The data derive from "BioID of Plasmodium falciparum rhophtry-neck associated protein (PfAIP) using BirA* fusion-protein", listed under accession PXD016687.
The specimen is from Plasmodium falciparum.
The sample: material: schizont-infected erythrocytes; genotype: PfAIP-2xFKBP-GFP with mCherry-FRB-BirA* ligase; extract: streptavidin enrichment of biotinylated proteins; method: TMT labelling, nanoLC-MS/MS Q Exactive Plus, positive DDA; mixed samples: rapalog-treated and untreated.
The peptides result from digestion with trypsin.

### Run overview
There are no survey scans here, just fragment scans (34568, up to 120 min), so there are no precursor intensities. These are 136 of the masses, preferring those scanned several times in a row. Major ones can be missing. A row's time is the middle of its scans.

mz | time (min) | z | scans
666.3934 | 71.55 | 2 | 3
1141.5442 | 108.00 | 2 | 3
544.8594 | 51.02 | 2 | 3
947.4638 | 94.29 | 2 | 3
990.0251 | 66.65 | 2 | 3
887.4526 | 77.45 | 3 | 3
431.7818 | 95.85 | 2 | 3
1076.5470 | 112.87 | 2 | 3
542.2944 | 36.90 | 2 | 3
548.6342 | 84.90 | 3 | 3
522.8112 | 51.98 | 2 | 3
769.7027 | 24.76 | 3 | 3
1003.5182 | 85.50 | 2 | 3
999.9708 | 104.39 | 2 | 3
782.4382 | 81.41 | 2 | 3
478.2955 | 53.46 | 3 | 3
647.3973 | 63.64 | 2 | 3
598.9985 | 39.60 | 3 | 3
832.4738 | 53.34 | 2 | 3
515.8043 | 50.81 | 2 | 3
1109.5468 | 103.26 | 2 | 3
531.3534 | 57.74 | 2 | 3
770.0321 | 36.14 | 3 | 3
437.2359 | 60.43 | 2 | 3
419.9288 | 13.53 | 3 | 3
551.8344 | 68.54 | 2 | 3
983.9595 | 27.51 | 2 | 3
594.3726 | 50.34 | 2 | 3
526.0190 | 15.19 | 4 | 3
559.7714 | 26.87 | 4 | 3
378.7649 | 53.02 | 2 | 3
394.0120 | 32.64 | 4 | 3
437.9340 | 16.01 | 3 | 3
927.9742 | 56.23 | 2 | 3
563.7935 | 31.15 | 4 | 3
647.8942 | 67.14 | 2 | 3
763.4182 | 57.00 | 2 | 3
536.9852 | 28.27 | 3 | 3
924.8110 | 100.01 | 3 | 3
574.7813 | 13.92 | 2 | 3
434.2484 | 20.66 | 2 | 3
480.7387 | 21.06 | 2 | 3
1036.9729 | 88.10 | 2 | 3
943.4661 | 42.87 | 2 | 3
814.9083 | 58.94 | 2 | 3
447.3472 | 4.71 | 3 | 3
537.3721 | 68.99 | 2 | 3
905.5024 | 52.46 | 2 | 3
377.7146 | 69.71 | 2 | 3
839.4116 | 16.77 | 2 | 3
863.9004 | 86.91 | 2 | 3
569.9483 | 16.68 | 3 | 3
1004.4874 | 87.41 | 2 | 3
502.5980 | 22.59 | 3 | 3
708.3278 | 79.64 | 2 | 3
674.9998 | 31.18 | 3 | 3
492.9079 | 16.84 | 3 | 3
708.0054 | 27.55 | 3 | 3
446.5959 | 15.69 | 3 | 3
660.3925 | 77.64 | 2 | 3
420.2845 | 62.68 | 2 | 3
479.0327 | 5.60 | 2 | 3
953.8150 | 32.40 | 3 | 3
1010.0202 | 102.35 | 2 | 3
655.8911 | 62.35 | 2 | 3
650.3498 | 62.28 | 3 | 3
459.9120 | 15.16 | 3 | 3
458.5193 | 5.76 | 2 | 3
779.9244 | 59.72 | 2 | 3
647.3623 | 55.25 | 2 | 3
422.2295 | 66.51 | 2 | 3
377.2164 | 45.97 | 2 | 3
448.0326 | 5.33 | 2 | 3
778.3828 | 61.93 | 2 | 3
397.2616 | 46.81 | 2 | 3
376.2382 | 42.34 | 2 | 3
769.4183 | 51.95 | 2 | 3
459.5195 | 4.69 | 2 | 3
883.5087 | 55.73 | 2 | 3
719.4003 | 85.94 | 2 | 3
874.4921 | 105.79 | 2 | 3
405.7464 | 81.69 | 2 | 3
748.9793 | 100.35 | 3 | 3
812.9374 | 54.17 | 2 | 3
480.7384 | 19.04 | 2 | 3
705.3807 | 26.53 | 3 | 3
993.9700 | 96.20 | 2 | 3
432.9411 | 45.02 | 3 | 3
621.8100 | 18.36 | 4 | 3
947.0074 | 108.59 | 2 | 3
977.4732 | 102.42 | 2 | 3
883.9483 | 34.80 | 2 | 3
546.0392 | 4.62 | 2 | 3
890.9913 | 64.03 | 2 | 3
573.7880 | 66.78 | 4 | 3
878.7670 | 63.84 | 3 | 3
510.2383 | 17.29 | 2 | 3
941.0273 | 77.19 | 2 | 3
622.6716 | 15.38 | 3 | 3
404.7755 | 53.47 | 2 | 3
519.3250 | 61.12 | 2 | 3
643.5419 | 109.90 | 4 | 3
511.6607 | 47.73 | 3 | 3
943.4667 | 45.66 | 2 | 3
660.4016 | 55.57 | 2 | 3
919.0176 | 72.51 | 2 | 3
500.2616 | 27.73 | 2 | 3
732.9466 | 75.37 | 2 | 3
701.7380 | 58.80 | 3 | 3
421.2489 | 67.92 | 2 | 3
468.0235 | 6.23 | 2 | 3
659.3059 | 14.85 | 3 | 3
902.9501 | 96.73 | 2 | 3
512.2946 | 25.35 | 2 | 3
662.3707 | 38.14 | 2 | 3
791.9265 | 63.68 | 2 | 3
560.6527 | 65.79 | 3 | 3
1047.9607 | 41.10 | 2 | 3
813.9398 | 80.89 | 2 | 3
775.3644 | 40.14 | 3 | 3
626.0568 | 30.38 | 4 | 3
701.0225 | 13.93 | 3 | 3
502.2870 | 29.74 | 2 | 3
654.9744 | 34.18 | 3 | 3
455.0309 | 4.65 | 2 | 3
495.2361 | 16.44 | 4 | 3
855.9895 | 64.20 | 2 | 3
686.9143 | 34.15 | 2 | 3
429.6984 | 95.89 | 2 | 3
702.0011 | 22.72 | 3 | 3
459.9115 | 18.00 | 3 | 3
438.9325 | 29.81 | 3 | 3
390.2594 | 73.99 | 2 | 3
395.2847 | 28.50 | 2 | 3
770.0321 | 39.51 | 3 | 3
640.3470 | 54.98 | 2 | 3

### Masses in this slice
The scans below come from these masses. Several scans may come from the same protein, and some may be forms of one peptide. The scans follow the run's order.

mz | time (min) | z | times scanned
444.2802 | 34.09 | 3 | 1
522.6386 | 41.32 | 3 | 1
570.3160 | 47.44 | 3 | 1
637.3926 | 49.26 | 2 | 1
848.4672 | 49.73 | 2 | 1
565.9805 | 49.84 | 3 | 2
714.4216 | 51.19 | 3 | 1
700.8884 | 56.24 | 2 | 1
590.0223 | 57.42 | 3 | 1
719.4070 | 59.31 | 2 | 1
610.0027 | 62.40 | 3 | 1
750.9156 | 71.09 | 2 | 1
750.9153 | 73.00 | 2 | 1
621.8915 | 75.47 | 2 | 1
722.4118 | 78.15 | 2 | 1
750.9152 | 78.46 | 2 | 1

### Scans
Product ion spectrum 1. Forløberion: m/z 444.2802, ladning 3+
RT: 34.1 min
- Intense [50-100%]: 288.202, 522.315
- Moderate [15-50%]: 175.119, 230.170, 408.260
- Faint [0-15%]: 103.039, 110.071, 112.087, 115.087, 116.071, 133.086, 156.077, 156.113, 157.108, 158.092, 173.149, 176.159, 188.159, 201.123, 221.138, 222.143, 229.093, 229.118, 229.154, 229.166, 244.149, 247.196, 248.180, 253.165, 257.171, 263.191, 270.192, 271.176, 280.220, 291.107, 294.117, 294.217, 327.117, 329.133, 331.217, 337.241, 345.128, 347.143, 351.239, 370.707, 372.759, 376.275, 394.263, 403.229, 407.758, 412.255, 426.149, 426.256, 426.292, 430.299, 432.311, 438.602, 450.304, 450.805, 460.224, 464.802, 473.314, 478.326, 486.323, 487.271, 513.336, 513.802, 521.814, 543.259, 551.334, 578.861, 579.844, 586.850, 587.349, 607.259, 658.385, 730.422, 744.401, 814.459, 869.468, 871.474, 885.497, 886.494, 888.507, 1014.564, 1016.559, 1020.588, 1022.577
Potential peptides:
1. (tmt)-K(tmt)NNIDLR | 98%
From: Endoplasmic reticulum chaperone BIP (Pfgrp, Q07615)
Marked peaks:
175.12,y_1
288.20,y_2
403.23,y_3
744.40,y_6
294.22,b_1 2+
351.24,b_2 2+
408.26,b_3 2+
464.80,b_4 2+
522.32,b_5 2+
578.86,b_6 2+
157.11,y_1-H2O
158.09,y_1-NH3
270.19,y_2-H2O
271.18,y_2-NH3
513.80,b_5-NH3 2+
438.60,parent-NH3 3+
201.12,int. ID-CO
229.09,int. NN
229.12,int. ID
112.09,imm. R-NH3
230.17,tag ion

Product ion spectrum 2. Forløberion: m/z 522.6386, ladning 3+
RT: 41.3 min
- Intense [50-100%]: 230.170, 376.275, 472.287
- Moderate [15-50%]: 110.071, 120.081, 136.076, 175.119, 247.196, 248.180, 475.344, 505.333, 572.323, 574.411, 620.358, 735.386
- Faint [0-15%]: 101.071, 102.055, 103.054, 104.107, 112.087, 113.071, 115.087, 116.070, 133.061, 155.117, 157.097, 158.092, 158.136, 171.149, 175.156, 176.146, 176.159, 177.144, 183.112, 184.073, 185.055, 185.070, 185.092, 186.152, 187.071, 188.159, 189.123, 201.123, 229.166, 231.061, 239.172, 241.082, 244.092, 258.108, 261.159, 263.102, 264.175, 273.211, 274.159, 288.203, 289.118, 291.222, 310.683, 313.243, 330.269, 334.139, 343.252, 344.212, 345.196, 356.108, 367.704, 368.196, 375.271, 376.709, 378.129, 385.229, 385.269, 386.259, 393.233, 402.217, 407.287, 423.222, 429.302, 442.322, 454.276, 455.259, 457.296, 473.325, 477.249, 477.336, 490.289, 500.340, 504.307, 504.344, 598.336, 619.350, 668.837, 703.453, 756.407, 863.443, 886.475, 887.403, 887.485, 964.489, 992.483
Potential peptides:
1. K(tmt)FDDQEVVK(tmt) | 90%
From: Endoplasmic reticulum chaperone BIP (Pfgrp, Q07615)
Marked peaks:
376.28,y_1
475.34,y_2
574.41,y_3
703.45,y_4
505.33,b_2
620.36,b_3
310.68,b_3 2+
735.39,b_4
368.20,b_4 2+
863.44,b_5
992.48,b_6
423.22,b_5-H2O 2+
330.27,a_1
477.34,a_2
964.49,a_6
378.13,int. FDD
101.07,imm. Q
102.06,imm. E
120.08,imm. F
230.17,tag ion

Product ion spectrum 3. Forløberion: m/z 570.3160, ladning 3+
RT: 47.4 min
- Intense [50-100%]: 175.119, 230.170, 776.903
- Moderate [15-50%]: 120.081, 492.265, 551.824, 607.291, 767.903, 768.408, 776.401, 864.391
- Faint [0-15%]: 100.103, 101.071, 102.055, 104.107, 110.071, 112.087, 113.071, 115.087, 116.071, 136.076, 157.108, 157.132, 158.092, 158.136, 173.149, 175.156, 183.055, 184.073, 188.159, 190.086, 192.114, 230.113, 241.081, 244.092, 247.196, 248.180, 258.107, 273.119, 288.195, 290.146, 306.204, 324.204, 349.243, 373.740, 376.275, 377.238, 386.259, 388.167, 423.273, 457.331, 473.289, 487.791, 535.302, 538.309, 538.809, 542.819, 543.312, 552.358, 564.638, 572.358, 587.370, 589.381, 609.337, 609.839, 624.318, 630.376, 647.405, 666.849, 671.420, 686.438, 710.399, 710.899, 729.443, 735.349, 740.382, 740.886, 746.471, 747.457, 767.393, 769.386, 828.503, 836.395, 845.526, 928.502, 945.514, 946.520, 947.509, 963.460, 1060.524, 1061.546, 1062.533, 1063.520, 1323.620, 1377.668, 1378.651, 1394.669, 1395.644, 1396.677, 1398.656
Potential peptides:
1. (tmt)-FDDQEVVK(tmt)DR | 99%
From: Endoplasmic reticulum chaperone BIP (Pfgrp, Q07615)
Marked peaks:
175.12,y_1
290.15,y_2
647.41,y_3
324.20,y_3 2+
746.47,y_4
373.74,y_4 2+
423.27,y_5 2+
487.79,y_6 2+
551.82,y_7 2+
609.34,y_8 2+
666.85,y_9 2+
377.24,b_1
492.27,b_2
607.29,b_3
735.35,b_4
864.39,b_5
963.46,b_6
1062.53,b_7
710.40,b_8 2+
767.90,b_9 2+
157.11,y_1-H2O
158.09,y_1-NH3
273.12,y_2-NH3
630.38,y_3-NH3
729.44,y_4-NH3
542.82,y_7-H2O 2+
543.31,y_7-NH3 2+
349.24,a_1
836.40,a_5
564.64,parent-NH3 3+
230.11,int. QE-CO
244.09,int. DQ
258.11,int. QE
457.33,int. VK(tmt)
473.29,int. K(tmt)D
572.36,int. VK(tmt)D
101.07,imm. Q
102.06,imm. E
112.09,imm. R-NH3
120.08,imm. F
230.17,tag ion
609.84,y_8 2+ M+1
710.90,b_8 2+ M+1
768.41,b_9 2+ M+1

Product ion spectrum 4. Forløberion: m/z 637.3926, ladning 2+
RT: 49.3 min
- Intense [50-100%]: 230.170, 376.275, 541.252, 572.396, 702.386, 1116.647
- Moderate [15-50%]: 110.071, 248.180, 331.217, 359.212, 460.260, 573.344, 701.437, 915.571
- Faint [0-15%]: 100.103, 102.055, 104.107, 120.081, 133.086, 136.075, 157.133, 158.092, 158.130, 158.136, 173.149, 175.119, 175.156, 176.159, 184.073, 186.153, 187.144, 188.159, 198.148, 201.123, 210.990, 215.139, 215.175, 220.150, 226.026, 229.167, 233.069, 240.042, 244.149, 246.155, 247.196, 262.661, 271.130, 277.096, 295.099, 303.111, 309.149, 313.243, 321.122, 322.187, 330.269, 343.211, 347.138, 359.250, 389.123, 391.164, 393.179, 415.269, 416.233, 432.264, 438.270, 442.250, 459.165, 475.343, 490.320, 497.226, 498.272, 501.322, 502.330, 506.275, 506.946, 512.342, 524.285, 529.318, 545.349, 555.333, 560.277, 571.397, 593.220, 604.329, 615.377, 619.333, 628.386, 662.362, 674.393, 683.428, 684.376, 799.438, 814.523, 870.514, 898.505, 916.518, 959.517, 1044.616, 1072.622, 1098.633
Potential peptides:
1. (tmt)-ETLEPVK(tmt) | 99%
From: Endoplasmic reticulum chaperone BIP (Pfgrp, Q07615)
Marked peaks:
376.28,y_1
475.34,y_2
572.40,y_3
701.44,y_4
814.52,y_5
915.57,y_6
359.21,b_1
460.26,b_2
573.34,b_3
702.39,b_4
799.44,b_5
898.51,b_6
359.25,y_1-NH3
683.43,y_4-H2O
442.25,b_2-H2O
555.33,b_3-H2O
684.38,b_4-H2O
331.22,a_1
432.26,a_2
545.35,a_3
674.39,a_4
870.51,a_6
628.39,parent-H2O 2+
187.14,int. TL-CO
215.14,int. TL
102.06,imm. E
230.17,tag ion

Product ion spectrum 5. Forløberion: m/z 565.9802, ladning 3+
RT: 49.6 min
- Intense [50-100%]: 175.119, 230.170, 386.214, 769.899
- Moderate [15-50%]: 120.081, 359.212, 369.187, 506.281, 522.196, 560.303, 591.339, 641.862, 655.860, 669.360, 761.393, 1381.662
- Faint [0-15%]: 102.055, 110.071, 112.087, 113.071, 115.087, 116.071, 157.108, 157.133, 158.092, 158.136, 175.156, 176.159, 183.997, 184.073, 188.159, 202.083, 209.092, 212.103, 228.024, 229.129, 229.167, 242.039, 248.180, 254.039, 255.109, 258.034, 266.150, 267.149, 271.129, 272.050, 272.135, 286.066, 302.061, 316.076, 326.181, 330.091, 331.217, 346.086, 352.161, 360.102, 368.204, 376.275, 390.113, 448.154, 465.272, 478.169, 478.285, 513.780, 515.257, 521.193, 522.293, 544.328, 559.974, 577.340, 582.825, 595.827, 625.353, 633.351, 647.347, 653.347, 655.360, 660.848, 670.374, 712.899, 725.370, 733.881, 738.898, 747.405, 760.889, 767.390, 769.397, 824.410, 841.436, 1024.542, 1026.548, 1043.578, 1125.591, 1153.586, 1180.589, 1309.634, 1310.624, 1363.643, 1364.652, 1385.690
Potential peptides:
1. (tmt)-EFFNGK(tmt)EPNR | 99%
From: Endoplasmic reticulum chaperone BIP (Pfgrp, Q07615)
Marked peaks:
175.12,y_1
386.21,y_3
515.26,y_4
465.27,y_6 2+
1043.58,y_7
522.29,y_7 2+
595.83,y_8 2+
669.36,y_9 2+
359.21,b_1
506.28,b_2
653.35,b_3
767.39,b_4
824.41,b_5
591.34,b_6 2+
655.86,b_7 2+
157.11,y_1-H2O
158.09,y_1-NH3
272.14,y_2-NH3
368.20,y_3-H2O
369.19,y_3-NH3
1026.55,y_7-NH3
513.78,y_7-NH3 2+
660.85,y_9-NH3 2+
582.83,b_6-NH3 2+
647.35,b_7-NH3 2+
331.22,a_1
478.29,a_2
625.35,a_3
559.97,parent-H2O 3+
560.30,parent-NH3 3+
212.10,int. PN
544.33,int. GK(tmt)E
102.06,imm. E
112.09,imm. R-NH3
120.08,imm. F
230.17,tag ion

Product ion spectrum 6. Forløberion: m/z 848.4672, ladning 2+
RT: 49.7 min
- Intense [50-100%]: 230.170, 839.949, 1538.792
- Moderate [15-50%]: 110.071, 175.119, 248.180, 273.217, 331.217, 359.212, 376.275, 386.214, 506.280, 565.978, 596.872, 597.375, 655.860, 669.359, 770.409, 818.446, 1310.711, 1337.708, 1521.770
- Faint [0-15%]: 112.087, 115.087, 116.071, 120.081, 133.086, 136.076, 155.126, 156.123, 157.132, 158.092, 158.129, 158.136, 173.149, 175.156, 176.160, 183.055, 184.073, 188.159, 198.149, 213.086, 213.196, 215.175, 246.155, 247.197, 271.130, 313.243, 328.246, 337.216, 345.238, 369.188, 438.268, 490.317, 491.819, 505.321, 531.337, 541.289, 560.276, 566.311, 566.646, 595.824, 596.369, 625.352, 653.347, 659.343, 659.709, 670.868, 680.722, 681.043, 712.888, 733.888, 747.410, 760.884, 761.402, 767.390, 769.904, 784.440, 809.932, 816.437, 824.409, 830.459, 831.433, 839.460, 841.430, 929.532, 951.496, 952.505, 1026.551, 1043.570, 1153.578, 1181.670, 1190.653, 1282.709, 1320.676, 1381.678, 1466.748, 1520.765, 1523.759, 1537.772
Same neutral mass as scan 5, at another charge and at about the same time. The peaks in common include scan 5's b_4, b_5, b_7 2+, y_1, y_3, y_7, y_8 2+ and y_9 2+.
Potential peptides:
1. (tmt)-EFFNGK(tmt)EPNR | 99%
From: Endoplasmic reticulum chaperone BIP (Pfgrp, Q07615)
Marked peaks:
175.12,y_1
386.21,y_3
929.53,y_6
1043.57,y_7
1190.65,y_8
595.82,y_8 2+
1337.71,y_9
669.36,y_9 2+
359.21,b_1
506.28,b_2
653.35,b_3
767.39,b_4
824.41,b_5
1181.67,b_6
1310.71,b_7
655.86,b_7 2+
761.40,b_9 2+
158.09,y_1-NH3
369.19,y_3-NH3
1026.55,y_7-NH3
1320.68,y_9-NH3
331.22,a_1
625.35,a_3
1282.71,a_7
839.46,parent-H2O 2+
839.95,parent-NH3 2+
112.09,imm. R-NH3
120.08,imm. F
230.17,tag ion

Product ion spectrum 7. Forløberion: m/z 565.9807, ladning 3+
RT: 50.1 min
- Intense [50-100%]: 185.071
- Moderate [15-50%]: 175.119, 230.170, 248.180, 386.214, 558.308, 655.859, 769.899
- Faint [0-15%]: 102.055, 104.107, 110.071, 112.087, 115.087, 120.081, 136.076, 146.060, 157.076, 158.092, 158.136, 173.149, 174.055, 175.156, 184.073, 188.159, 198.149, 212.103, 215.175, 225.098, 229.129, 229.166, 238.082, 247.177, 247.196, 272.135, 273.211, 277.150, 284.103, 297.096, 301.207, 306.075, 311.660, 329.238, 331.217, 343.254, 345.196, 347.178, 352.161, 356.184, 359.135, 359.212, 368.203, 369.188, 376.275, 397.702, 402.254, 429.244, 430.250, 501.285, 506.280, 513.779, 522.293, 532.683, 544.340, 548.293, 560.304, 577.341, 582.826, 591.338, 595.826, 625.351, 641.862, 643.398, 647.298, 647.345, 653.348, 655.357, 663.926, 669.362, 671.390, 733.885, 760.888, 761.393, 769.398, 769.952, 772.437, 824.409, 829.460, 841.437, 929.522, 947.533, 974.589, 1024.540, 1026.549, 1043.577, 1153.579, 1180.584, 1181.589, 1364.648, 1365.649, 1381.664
The same neutral mass as scan 6, in a different charge state and at about the same time. The peaks in common include that scan's b_3, b_5, b_7 2+, y_1, y_3, y_7, y_8 2+ and y_9 2+.
Potential peptides:
1. (tmt)-EFFNGK(tmt)EPNR | 99%
From: Endoplasmic reticulum chaperone BIP (Pfgrp, Q07615)
Marked peaks:
175.12,y_1
386.21,y_3
1043.58,y_7
522.29,y_7 2+
595.83,y_8 2+
669.36,y_9 2+
359.21,b_1
506.28,b_2
653.35,b_3
824.41,b_5
591.34,b_6 2+
655.86,b_7 2+
158.09,y_1-NH3
272.14,y_2-NH3
368.20,y_3-H2O
369.19,y_3-NH3
1026.55,y_7-NH3
513.78,y_7-NH3 2+
582.83,b_6-NH3 2+
647.35,b_7-NH3 2+
331.22,a_1
625.35,a_3
560.30,parent-NH3 3+
102.06,imm. E
112.09,imm. R-NH3
120.08,imm. F
230.17,tag ion

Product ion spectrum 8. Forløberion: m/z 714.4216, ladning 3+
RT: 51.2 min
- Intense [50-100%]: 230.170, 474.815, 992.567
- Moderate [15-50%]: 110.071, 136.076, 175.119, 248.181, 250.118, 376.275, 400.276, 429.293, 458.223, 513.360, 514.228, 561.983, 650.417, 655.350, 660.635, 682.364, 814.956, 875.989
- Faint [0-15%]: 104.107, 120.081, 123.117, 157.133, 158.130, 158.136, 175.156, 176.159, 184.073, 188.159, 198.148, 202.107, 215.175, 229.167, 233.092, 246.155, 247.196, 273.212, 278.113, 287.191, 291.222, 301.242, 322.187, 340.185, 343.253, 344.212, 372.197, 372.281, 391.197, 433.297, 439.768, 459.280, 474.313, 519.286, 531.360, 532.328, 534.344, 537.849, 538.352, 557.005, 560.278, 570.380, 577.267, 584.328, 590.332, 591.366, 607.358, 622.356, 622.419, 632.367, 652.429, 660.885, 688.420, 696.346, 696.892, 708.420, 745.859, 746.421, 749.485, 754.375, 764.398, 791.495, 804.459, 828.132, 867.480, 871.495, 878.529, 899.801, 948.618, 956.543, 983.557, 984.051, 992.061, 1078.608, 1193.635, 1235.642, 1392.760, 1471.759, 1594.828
Potential peptides:
1. (tmt)-GILHVEAEDK(tmt)GTGK(tmt) | 99%
From: Endoplasmic reticulum chaperone BIP (Pfgrp, Q07615)
Marked peaks:
376.28,y_1
433.30,y_2
534.34,y_3
591.37,y_4
948.62,y_5
474.82,y_5 2+
532.33,y_6 2+
632.37,y_8 2+
1392.76,y_9
696.89,y_9 2+
746.42,y_10 2+
814.96,y_11 2+
871.50,y_12 2+
287.19,b_1
400.28,b_2
513.36,b_3
650.42,b_4
749.49,b_5
878.53,b_6
439.77,b_6 2+
1078.61,b_8
1193.64,b_9
804.46,b_11 2+
372.28,a_2
622.42,a_4
708.42,parent-H2O 3+
110.07,imm. H
230.17,tag ion

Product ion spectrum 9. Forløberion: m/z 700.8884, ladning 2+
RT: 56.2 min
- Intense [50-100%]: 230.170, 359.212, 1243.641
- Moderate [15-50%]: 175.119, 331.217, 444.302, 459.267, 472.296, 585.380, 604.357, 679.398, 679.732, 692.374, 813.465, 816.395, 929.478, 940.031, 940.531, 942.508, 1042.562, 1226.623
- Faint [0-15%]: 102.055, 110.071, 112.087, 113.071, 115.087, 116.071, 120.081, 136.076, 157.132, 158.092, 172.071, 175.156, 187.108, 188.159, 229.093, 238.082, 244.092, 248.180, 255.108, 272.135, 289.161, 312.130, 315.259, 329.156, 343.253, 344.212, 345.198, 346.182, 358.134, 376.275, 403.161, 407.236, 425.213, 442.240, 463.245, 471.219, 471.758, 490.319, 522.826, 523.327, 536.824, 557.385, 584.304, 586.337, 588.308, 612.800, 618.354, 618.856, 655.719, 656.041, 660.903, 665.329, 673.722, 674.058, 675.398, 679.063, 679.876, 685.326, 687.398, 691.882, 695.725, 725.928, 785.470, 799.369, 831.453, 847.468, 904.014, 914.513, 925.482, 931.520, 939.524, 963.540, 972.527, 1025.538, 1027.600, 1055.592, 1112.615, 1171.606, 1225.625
Potential peptides:
1. (tmt)-EILNNELGNR | 99%
From: Endoplasmic reticulum chaperone BIP (Pfgrp, Q07615)
Marked peaks:
175.12,y_1
289.16,y_2
346.18,y_3
459.27,y_4
588.31,y_5
816.40,y_7
929.48,y_8
1042.56,y_9
359.21,b_1
472.30,b_2
585.38,b_3
813.47,b_5
942.51,b_6
1055.59,b_7
1112.62,b_8
158.09,y_1-NH3
272.14,y_2-NH3
329.16,y_3-NH3
442.24,y_4-NH3
685.33,y_6-NH3
799.37,y_7-NH3
1025.54,y_9-NH3
925.48,b_6-NH3
331.22,a_1
444.30,a_2
557.39,a_3
785.47,a_5
914.51,a_6
1027.60,a_7
691.88,parent-H2O 2+
692.37,parent-NH3 2+
172.07,int. GN
229.09,int. NN
244.09,int. NE
358.13,int. NNE
471.22,int. LNNE
102.06,imm. E
112.09,imm. R-NH3
230.17,tag ion

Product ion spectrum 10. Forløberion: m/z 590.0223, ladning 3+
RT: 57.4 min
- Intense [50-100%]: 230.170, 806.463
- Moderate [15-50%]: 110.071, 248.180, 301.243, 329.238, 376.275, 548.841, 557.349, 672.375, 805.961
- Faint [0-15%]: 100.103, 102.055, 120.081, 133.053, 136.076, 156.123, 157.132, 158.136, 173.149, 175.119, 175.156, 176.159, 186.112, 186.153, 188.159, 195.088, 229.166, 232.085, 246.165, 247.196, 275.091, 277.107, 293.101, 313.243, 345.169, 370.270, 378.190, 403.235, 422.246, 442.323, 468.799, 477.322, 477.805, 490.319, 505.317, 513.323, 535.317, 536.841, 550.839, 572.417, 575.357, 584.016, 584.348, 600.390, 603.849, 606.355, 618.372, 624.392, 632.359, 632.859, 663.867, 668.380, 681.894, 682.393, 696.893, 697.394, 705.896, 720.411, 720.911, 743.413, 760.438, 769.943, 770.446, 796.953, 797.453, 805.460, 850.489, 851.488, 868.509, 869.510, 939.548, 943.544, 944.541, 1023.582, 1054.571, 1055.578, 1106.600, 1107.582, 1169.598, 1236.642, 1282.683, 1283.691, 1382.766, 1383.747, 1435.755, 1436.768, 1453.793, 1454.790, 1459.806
Potential peptides:
1. (tmt)-VLDDAK(tmt)YEK(tmt) | 99%
From: Endoplasmic reticulum chaperone BIP (Pfgrp, Q07615)
Marked peaks:
376.28,y_1
505.32,y_2
668.38,y_3
513.32,y_4 2+
548.84,y_5 2+
606.36,y_6 2+
663.87,y_7 2+
720.41,y_8 2+
329.24,b_1
442.32,b_2
557.35,b_3
672.38,b_4
743.41,b_5
550.84,b_6 2+
696.89,b_8 2+
301.24,a_1
584.02,parent-H2O 3+
584.35,parent-NH3 3+
102.06,imm. E
136.08,imm. Y
230.17,tag ion
697.39,b_8 2+ M+1
720.91,y_8 2+ M+1

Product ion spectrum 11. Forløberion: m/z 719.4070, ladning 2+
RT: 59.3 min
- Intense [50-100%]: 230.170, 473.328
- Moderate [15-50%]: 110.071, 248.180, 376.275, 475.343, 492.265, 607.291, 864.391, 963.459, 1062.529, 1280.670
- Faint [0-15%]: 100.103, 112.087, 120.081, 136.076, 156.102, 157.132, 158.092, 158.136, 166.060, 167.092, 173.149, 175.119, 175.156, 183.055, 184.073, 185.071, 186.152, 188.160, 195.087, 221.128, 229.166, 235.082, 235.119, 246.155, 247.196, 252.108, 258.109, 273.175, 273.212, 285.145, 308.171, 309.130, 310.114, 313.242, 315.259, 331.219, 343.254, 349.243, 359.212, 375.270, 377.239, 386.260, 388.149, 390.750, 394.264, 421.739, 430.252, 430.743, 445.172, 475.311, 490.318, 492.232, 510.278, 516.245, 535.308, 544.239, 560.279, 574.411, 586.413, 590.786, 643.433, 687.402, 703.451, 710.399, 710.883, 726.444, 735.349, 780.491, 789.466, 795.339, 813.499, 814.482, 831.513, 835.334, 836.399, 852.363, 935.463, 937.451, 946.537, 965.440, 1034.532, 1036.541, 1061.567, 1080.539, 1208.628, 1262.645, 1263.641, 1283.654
Relative to scan 2, this peptide measures about 128.09 Da lighter. The peaks in common include scan 2's y_1, y_2, y_3 and y_4. Moved by the same mass: that scan's b_2 to 377.24 (b_1 here), b_3 to 492.27 (b_2 here), b_4 to 607.29 (b_3 here), b_5 to 735.35 (b_4 here), b_6 to 864.39 (b_5 here).
Potential peptides:
1. (tmt)-FDDQEVVK(tmt) | 99%
From: Endoplasmic reticulum chaperone BIP (Pfgrp, Q07615)
Marked peaks:
376.28,y_1
475.34,y_2
574.41,y_3
703.45,y_4
831.51,y_5
946.54,y_6
1061.57,y_7
377.24,b_1
492.27,b_2
607.29,b_3
735.35,b_4
864.39,b_5
963.46,b_6
1062.53,b_7
813.50,y_5-H2O
814.48,y_5-NH3
349.24,a_1
836.40,a_5
935.46,a_6
1034.53,a_7
710.40,parent-H2O 2+
710.88,parent-NH3 2+
120.08,imm. F
230.17,tag ion

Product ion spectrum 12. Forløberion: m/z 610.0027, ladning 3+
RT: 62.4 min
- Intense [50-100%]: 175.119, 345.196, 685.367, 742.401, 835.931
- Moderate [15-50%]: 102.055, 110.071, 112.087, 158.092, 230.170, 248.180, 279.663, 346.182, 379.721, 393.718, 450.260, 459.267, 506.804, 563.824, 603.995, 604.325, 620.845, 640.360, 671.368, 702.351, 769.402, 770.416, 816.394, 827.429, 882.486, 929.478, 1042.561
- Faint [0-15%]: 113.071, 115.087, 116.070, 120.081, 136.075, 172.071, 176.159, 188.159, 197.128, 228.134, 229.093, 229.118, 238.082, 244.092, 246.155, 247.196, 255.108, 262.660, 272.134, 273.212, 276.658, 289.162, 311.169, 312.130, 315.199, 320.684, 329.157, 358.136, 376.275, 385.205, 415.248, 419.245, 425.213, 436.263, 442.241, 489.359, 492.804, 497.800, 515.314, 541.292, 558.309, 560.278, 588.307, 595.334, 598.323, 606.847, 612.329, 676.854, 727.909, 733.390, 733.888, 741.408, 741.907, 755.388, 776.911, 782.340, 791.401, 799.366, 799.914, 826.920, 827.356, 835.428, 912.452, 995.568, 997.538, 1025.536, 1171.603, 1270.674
Compared with scan 9, this peptide measures about 427.22 Da heavier. The peaks in common include scan 9's y_1, y_2, y_3, y_4, y_5, y_7, y_8 and y_9.
Potential peptides:
1. (tmt)-N(deam)GRVEILNNELGNR | 99%
From: Endoplasmic reticulum chaperone BIP (Pfgrp, Q07615)
Marked peaks:
175.12,y_1
289.16,y_2
346.18,y_3
459.27,y_4
588.31,y_5
702.35,y_6
816.39,y_7
929.48,y_8
1042.56,y_9
1171.60,y_10
1270.67,y_11
742.40,y_13 2+
345.20,b_1
279.66,b_3 2+
393.72,b_5 2+
450.26,b_6 2+
506.80,b_7 2+
563.82,b_8 2+
620.85,b_9 2+
685.37,b_10 2+
741.91,b_11 2+
770.42,b_12 2+
158.09,y_1-NH3
272.13,y_2-NH3
329.16,y_3-NH3
442.24,y_4-NH3
799.37,y_7-NH3
912.45,y_8-NH3
1025.54,y_9-NH3
733.89,y_13-NH3 2+
541.29,b_3-NH3
640.36,b_4-NH3
320.68,b_4-NH3 2+
769.40,b_5-NH3
385.21,b_5-NH3 2+
882.49,b_6-NH3
995.57,b_7-NH3
497.80,b_7-H2O 2+
612.33,b_9-NH3 2+
676.85,b_10-NH3 2+
733.39,b_11-NH3 2+
604.00,parent-H2O 3+
604.33,parent-NH3 3+
172.07,int. GN
228.13,int. LN
229.09,int. NN
229.12,int. VE
244.09,int. NE
358.14,int. NNE
102.06,imm. E
112.09,imm. R-NH3
230.17,tag ion

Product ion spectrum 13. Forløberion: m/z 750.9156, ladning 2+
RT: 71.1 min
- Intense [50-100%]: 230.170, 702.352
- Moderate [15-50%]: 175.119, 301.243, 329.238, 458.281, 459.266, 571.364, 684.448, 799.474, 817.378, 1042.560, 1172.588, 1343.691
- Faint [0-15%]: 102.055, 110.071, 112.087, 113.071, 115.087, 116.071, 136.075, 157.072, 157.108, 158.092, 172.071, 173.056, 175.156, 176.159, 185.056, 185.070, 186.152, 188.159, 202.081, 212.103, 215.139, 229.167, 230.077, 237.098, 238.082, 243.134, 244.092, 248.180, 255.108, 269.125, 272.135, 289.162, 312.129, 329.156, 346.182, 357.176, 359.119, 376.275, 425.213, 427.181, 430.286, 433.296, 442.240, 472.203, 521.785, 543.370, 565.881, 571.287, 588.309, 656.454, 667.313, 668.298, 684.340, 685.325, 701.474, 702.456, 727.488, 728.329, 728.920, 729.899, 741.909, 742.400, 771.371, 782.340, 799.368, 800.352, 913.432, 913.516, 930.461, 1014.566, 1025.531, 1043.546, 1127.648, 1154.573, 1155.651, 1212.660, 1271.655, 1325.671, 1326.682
Compared with scan 12, this peptide measures about 327.17 Da lighter. The peaks in common include that scan's y_1, y_2, y_3, y_4, y_5 and y_6.
Potential peptides:
1. (tmt)-VEILN(deam)NELGNR | 99%
From: Endoplasmic reticulum chaperone BIP (Pfgrp, Q07615)
Marked peaks:
175.12,y_1
289.16,y_2
346.18,y_3
459.27,y_4
588.31,y_5
702.35,y_6
817.38,y_7
930.46,y_8
1043.55,y_9
1172.59,y_10
329.24,b_1
458.28,b_2
571.36,b_3
684.45,b_4
799.47,b_5
913.52,b_6
1042.56,b_7
1155.65,b_8
1212.66,b_9
157.11,y_1-H2O
158.09,y_1-NH3
272.14,y_2-NH3
329.16,y_3-NH3
442.24,y_4-NH3
571.29,y_5-NH3
684.34,y_6-H2O
685.33,y_6-NH3
799.37,y_7-H2O
800.35,y_7-NH3
913.43,y_8-NH3
1154.57,y_10-H2O
1025.53,b_7-NH3
301.24,a_1
430.29,a_2
543.37,a_3
656.45,a_4
1014.57,a_7
1127.65,a_8
741.91,parent-H2O 2+
742.40,parent-NH3 2+
172.07,int. GN
202.08,int. N(deam)N-CO
215.14,int. EI-CO
230.08,int. N(deam)N
243.13,int. EI
244.09,int. NE
357.18,int. NEL
359.12,int. N(deam)NE
472.20,int. LN(deam)NE
102.06,imm. E
112.09,imm. R-NH3
230.17,tag ion

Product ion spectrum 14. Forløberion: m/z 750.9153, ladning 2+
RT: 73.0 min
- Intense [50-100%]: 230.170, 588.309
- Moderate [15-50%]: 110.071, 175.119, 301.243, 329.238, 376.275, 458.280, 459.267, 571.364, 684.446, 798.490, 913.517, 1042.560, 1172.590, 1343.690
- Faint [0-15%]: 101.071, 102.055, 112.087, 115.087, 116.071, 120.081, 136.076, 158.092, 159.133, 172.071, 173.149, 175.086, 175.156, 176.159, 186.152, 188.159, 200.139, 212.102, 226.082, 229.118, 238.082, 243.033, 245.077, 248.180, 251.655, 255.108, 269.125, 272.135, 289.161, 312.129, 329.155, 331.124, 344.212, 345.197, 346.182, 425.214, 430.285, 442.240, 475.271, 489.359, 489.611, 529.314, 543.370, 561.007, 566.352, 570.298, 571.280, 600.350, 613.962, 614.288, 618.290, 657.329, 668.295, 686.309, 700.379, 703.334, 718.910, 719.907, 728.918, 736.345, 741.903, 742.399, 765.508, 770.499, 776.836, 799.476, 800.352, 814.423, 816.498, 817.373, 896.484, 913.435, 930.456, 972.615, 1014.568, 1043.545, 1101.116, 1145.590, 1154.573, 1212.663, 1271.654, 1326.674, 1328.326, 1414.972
Same precursor as scan 13, but 2 min later. A modification may sit on another residue here, which would move the fragments between the two sites. The peaks in common include scan 13's y_2, y_3, y_4, y_5, y_7, y_8, y_9 and y_10.
Potential peptides:
1. (tmt)-VEILNN(deam)ELGNR | 99%
From: Endoplasmic reticulum chaperone BIP (Pfgrp, Q07615)
Marked peaks:
175.12,y_1
289.16,y_2
346.18,y_3
459.27,y_4
588.31,y_5
703.33,y_6
817.37,y_7
930.46,y_8
1043.55,y_9
1172.59,y_10
329.24,b_1
458.28,b_2
571.36,b_3
684.45,b_4
798.49,b_5
913.52,b_6
1042.56,b_7
1212.66,b_9
158.09,y_1-NH3
272.14,y_2-NH3
329.16,y_3-NH3
442.24,y_4-NH3
570.30,y_5-H2O
571.28,y_5-NH3
686.31,y_6-NH3
800.35,y_7-NH3
913.44,y_8-NH3
1154.57,y_10-H2O
896.48,b_6-NH3
301.24,a_1
430.29,a_2
543.37,a_3
770.50,a_5
1014.57,a_7
741.90,parent-H2O 2+
742.40,parent-NH3 2+
172.07,int. GN
245.08,int. N(deam)E
102.06,imm. E
112.09,imm. R-NH3
230.17,tag ion

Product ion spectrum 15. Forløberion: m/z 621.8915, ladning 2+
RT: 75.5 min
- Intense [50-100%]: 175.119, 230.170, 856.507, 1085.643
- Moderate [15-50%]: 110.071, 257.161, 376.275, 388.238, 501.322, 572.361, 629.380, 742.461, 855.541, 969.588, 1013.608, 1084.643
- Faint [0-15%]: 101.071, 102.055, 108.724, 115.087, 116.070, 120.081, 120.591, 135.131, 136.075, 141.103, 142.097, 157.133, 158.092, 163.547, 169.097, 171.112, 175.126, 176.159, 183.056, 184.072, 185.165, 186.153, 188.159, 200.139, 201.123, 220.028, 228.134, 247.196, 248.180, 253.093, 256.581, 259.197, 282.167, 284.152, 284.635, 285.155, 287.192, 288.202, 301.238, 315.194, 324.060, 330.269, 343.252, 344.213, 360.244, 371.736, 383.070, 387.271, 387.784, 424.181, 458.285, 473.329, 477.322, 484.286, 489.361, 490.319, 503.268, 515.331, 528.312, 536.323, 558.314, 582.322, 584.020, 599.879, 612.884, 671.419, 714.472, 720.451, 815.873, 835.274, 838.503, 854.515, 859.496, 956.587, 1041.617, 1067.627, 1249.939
Potential peptides:
1. (tmt)-GTIAGLNIVR | 99%
From: Endoplasmic reticulum chaperone BIP (Pfgrp, Q07615)
Marked peaks:
175.12,y_1
387.27,y_3
671.42,y_6
371.74,y_7 2+
855.54,y_8
956.59,y_9
287.19,b_1
388.24,b_2
501.32,b_3
572.36,b_4
629.38,b_5
742.46,b_6
856.51,b_7
969.59,b_8
158.09,y_1-NH3
257.16,y_2-NH3
484.29,y_4-NH3
838.50,b_7-H2O
259.20,a_1
360.24,a_2
473.33,a_3
714.47,a_6
612.88,parent-H2O 2+
171.11,int. GL
200.14,int. LN-CO
228.13,int. LN
285.16,int. GLN
230.17,tag ion

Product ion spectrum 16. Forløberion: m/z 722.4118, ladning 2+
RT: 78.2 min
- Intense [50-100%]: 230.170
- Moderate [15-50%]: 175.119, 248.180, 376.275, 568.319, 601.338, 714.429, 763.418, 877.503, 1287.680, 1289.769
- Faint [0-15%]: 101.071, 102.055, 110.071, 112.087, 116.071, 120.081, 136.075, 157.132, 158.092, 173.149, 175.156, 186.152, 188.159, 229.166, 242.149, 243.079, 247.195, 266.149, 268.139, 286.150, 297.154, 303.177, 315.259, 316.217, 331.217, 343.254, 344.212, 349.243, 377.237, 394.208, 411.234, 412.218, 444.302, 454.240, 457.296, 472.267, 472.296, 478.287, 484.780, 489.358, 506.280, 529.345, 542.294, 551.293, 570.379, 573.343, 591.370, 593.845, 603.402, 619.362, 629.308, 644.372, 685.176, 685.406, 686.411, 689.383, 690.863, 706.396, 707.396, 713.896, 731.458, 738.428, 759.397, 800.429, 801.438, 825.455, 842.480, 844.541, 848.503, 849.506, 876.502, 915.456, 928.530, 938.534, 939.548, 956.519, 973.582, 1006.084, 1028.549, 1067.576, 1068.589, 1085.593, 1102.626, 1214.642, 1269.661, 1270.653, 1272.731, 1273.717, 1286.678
Potential peptides:
1. (tmt)-FELSGIPPAQR | 99%
From: Endoplasmic reticulum chaperone BIP (Pfgrp, Q07615)
Marked peaks:
175.12,y_1
303.18,y_2
568.32,y_5
738.43,y_7
825.46,y_8
938.53,y_9
1067.58,y_10
377.24,b_1
506.28,b_2
619.36,b_3
706.40,b_4
763.42,b_5
876.50,b_6
158.09,y_1-NH3
286.15,y_2-NH3
454.24,y_4-NH3
551.29,y_5-NH3
349.24,a_1
478.29,a_2
591.37,a_3
848.50,a_6
713.90,parent-NH3 2+
266.15,int. PPA
297.15,int. PAQ
394.21,int. PPAQ
101.07,imm. Q
102.06,imm. E
112.09,imm. R-NH3
120.08,imm. F
230.17,tag ion
849.51,a_6 M+1

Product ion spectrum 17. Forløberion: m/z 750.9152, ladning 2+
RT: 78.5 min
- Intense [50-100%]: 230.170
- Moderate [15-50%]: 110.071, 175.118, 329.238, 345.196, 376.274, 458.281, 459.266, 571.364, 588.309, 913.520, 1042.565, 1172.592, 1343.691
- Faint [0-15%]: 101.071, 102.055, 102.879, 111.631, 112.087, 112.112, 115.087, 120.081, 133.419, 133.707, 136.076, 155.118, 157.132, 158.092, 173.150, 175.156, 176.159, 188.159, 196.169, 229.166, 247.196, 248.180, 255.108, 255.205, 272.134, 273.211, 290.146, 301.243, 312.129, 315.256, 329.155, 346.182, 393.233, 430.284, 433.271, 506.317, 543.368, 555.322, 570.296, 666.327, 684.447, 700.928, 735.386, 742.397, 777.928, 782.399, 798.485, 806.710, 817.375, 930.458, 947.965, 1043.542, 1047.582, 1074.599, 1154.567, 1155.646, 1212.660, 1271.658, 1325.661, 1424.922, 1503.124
The same precursor as scan 14, but 5 min later. Shared peaks include scan 14's y_1, y_3, y_4, y_5, y_7, y_8, y_9 and y_10.
Potential peptides:
1. (tmt)-VEILNN(deam)ELGNR | 99%
From: Endoplasmic reticulum chaperone BIP (Pfgrp, Q07615)
Marked peaks:
175.12,y_1
346.18,y_3
459.27,y_4
588.31,y_5
817.38,y_7
930.46,y_8
1043.54,y_9
1172.59,y_10
329.24,b_1
458.28,b_2
571.36,b_3
684.45,b_4
798.49,b_5
913.52,b_6
1042.57,b_7
1155.65,b_8
1212.66,b_9
158.09,y_1-NH3
272.13,y_2-NH3
329.16,y_3-NH3
570.30,y_5-H2O
1154.57,y_10-H2O
301.24,a_1
430.28,a_2
543.37,a_3
742.40,parent-NH3 2+
102.06,imm. E
112.09,imm. R-NH3
230.17,tag ion

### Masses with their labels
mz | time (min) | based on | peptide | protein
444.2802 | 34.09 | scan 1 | (tmt)-K(tmt)NNIDLR | Pfgrp
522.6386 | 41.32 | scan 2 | K(tmt)FDDQEVVK(tmt) | Pfgrp
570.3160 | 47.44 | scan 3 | (tmt)-FDDQEVVK(tmt)DR | Pfgrp
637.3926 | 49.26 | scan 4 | (tmt)-ETLEPVK(tmt) | Pfgrp
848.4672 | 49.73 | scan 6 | (tmt)-EFFNGK(tmt)EPNR | Pfgrp
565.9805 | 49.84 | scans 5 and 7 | (tmt)-EFFNGK(tmt)EPNR | Pfgrp
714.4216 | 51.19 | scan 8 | (tmt)-GILHVEAEDK(tmt)GTGK(tmt) | Pfgrp
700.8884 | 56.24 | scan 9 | (tmt)-EILNNELGNR | Pfgrp
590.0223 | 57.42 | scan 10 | (tmt)-VLDDAK(tmt)YEK(tmt) | Pfgrp
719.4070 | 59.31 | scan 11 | (tmt)-FDDQEVVK(tmt) | Pfgrp
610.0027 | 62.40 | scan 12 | (tmt)-N(deam)GRVEILNNELGNR | Pfgrp
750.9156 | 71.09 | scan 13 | (tmt)-VEILN(deam)NELGNR | Pfgrp
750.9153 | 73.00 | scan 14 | (tmt)-VEILNN(deam)ELGNR | Pfgrp
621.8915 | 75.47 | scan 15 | (tmt)-GTIAGLNIVR | Pfgrp
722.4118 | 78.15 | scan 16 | (tmt)-FELSGIPPAQR | Pfgrp
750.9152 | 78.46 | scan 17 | (tmt)-VEILNN(deam)ELGNR | Pfgrp

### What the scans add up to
- Scans 1, 2, 3, 4, 5, 6, 7, 8, 9, 10, 11, 12, 13, 14, 15, 16 and 17: 13 peptides of Endoplasmic reticulum chaperone BIP (Pfgrp, Q07615). These scans cover residues 47-60, 101-111, 186-195, 270-276, 334-340, 342-350, 374-383, 478-488 and 503-516 of its 652 residues.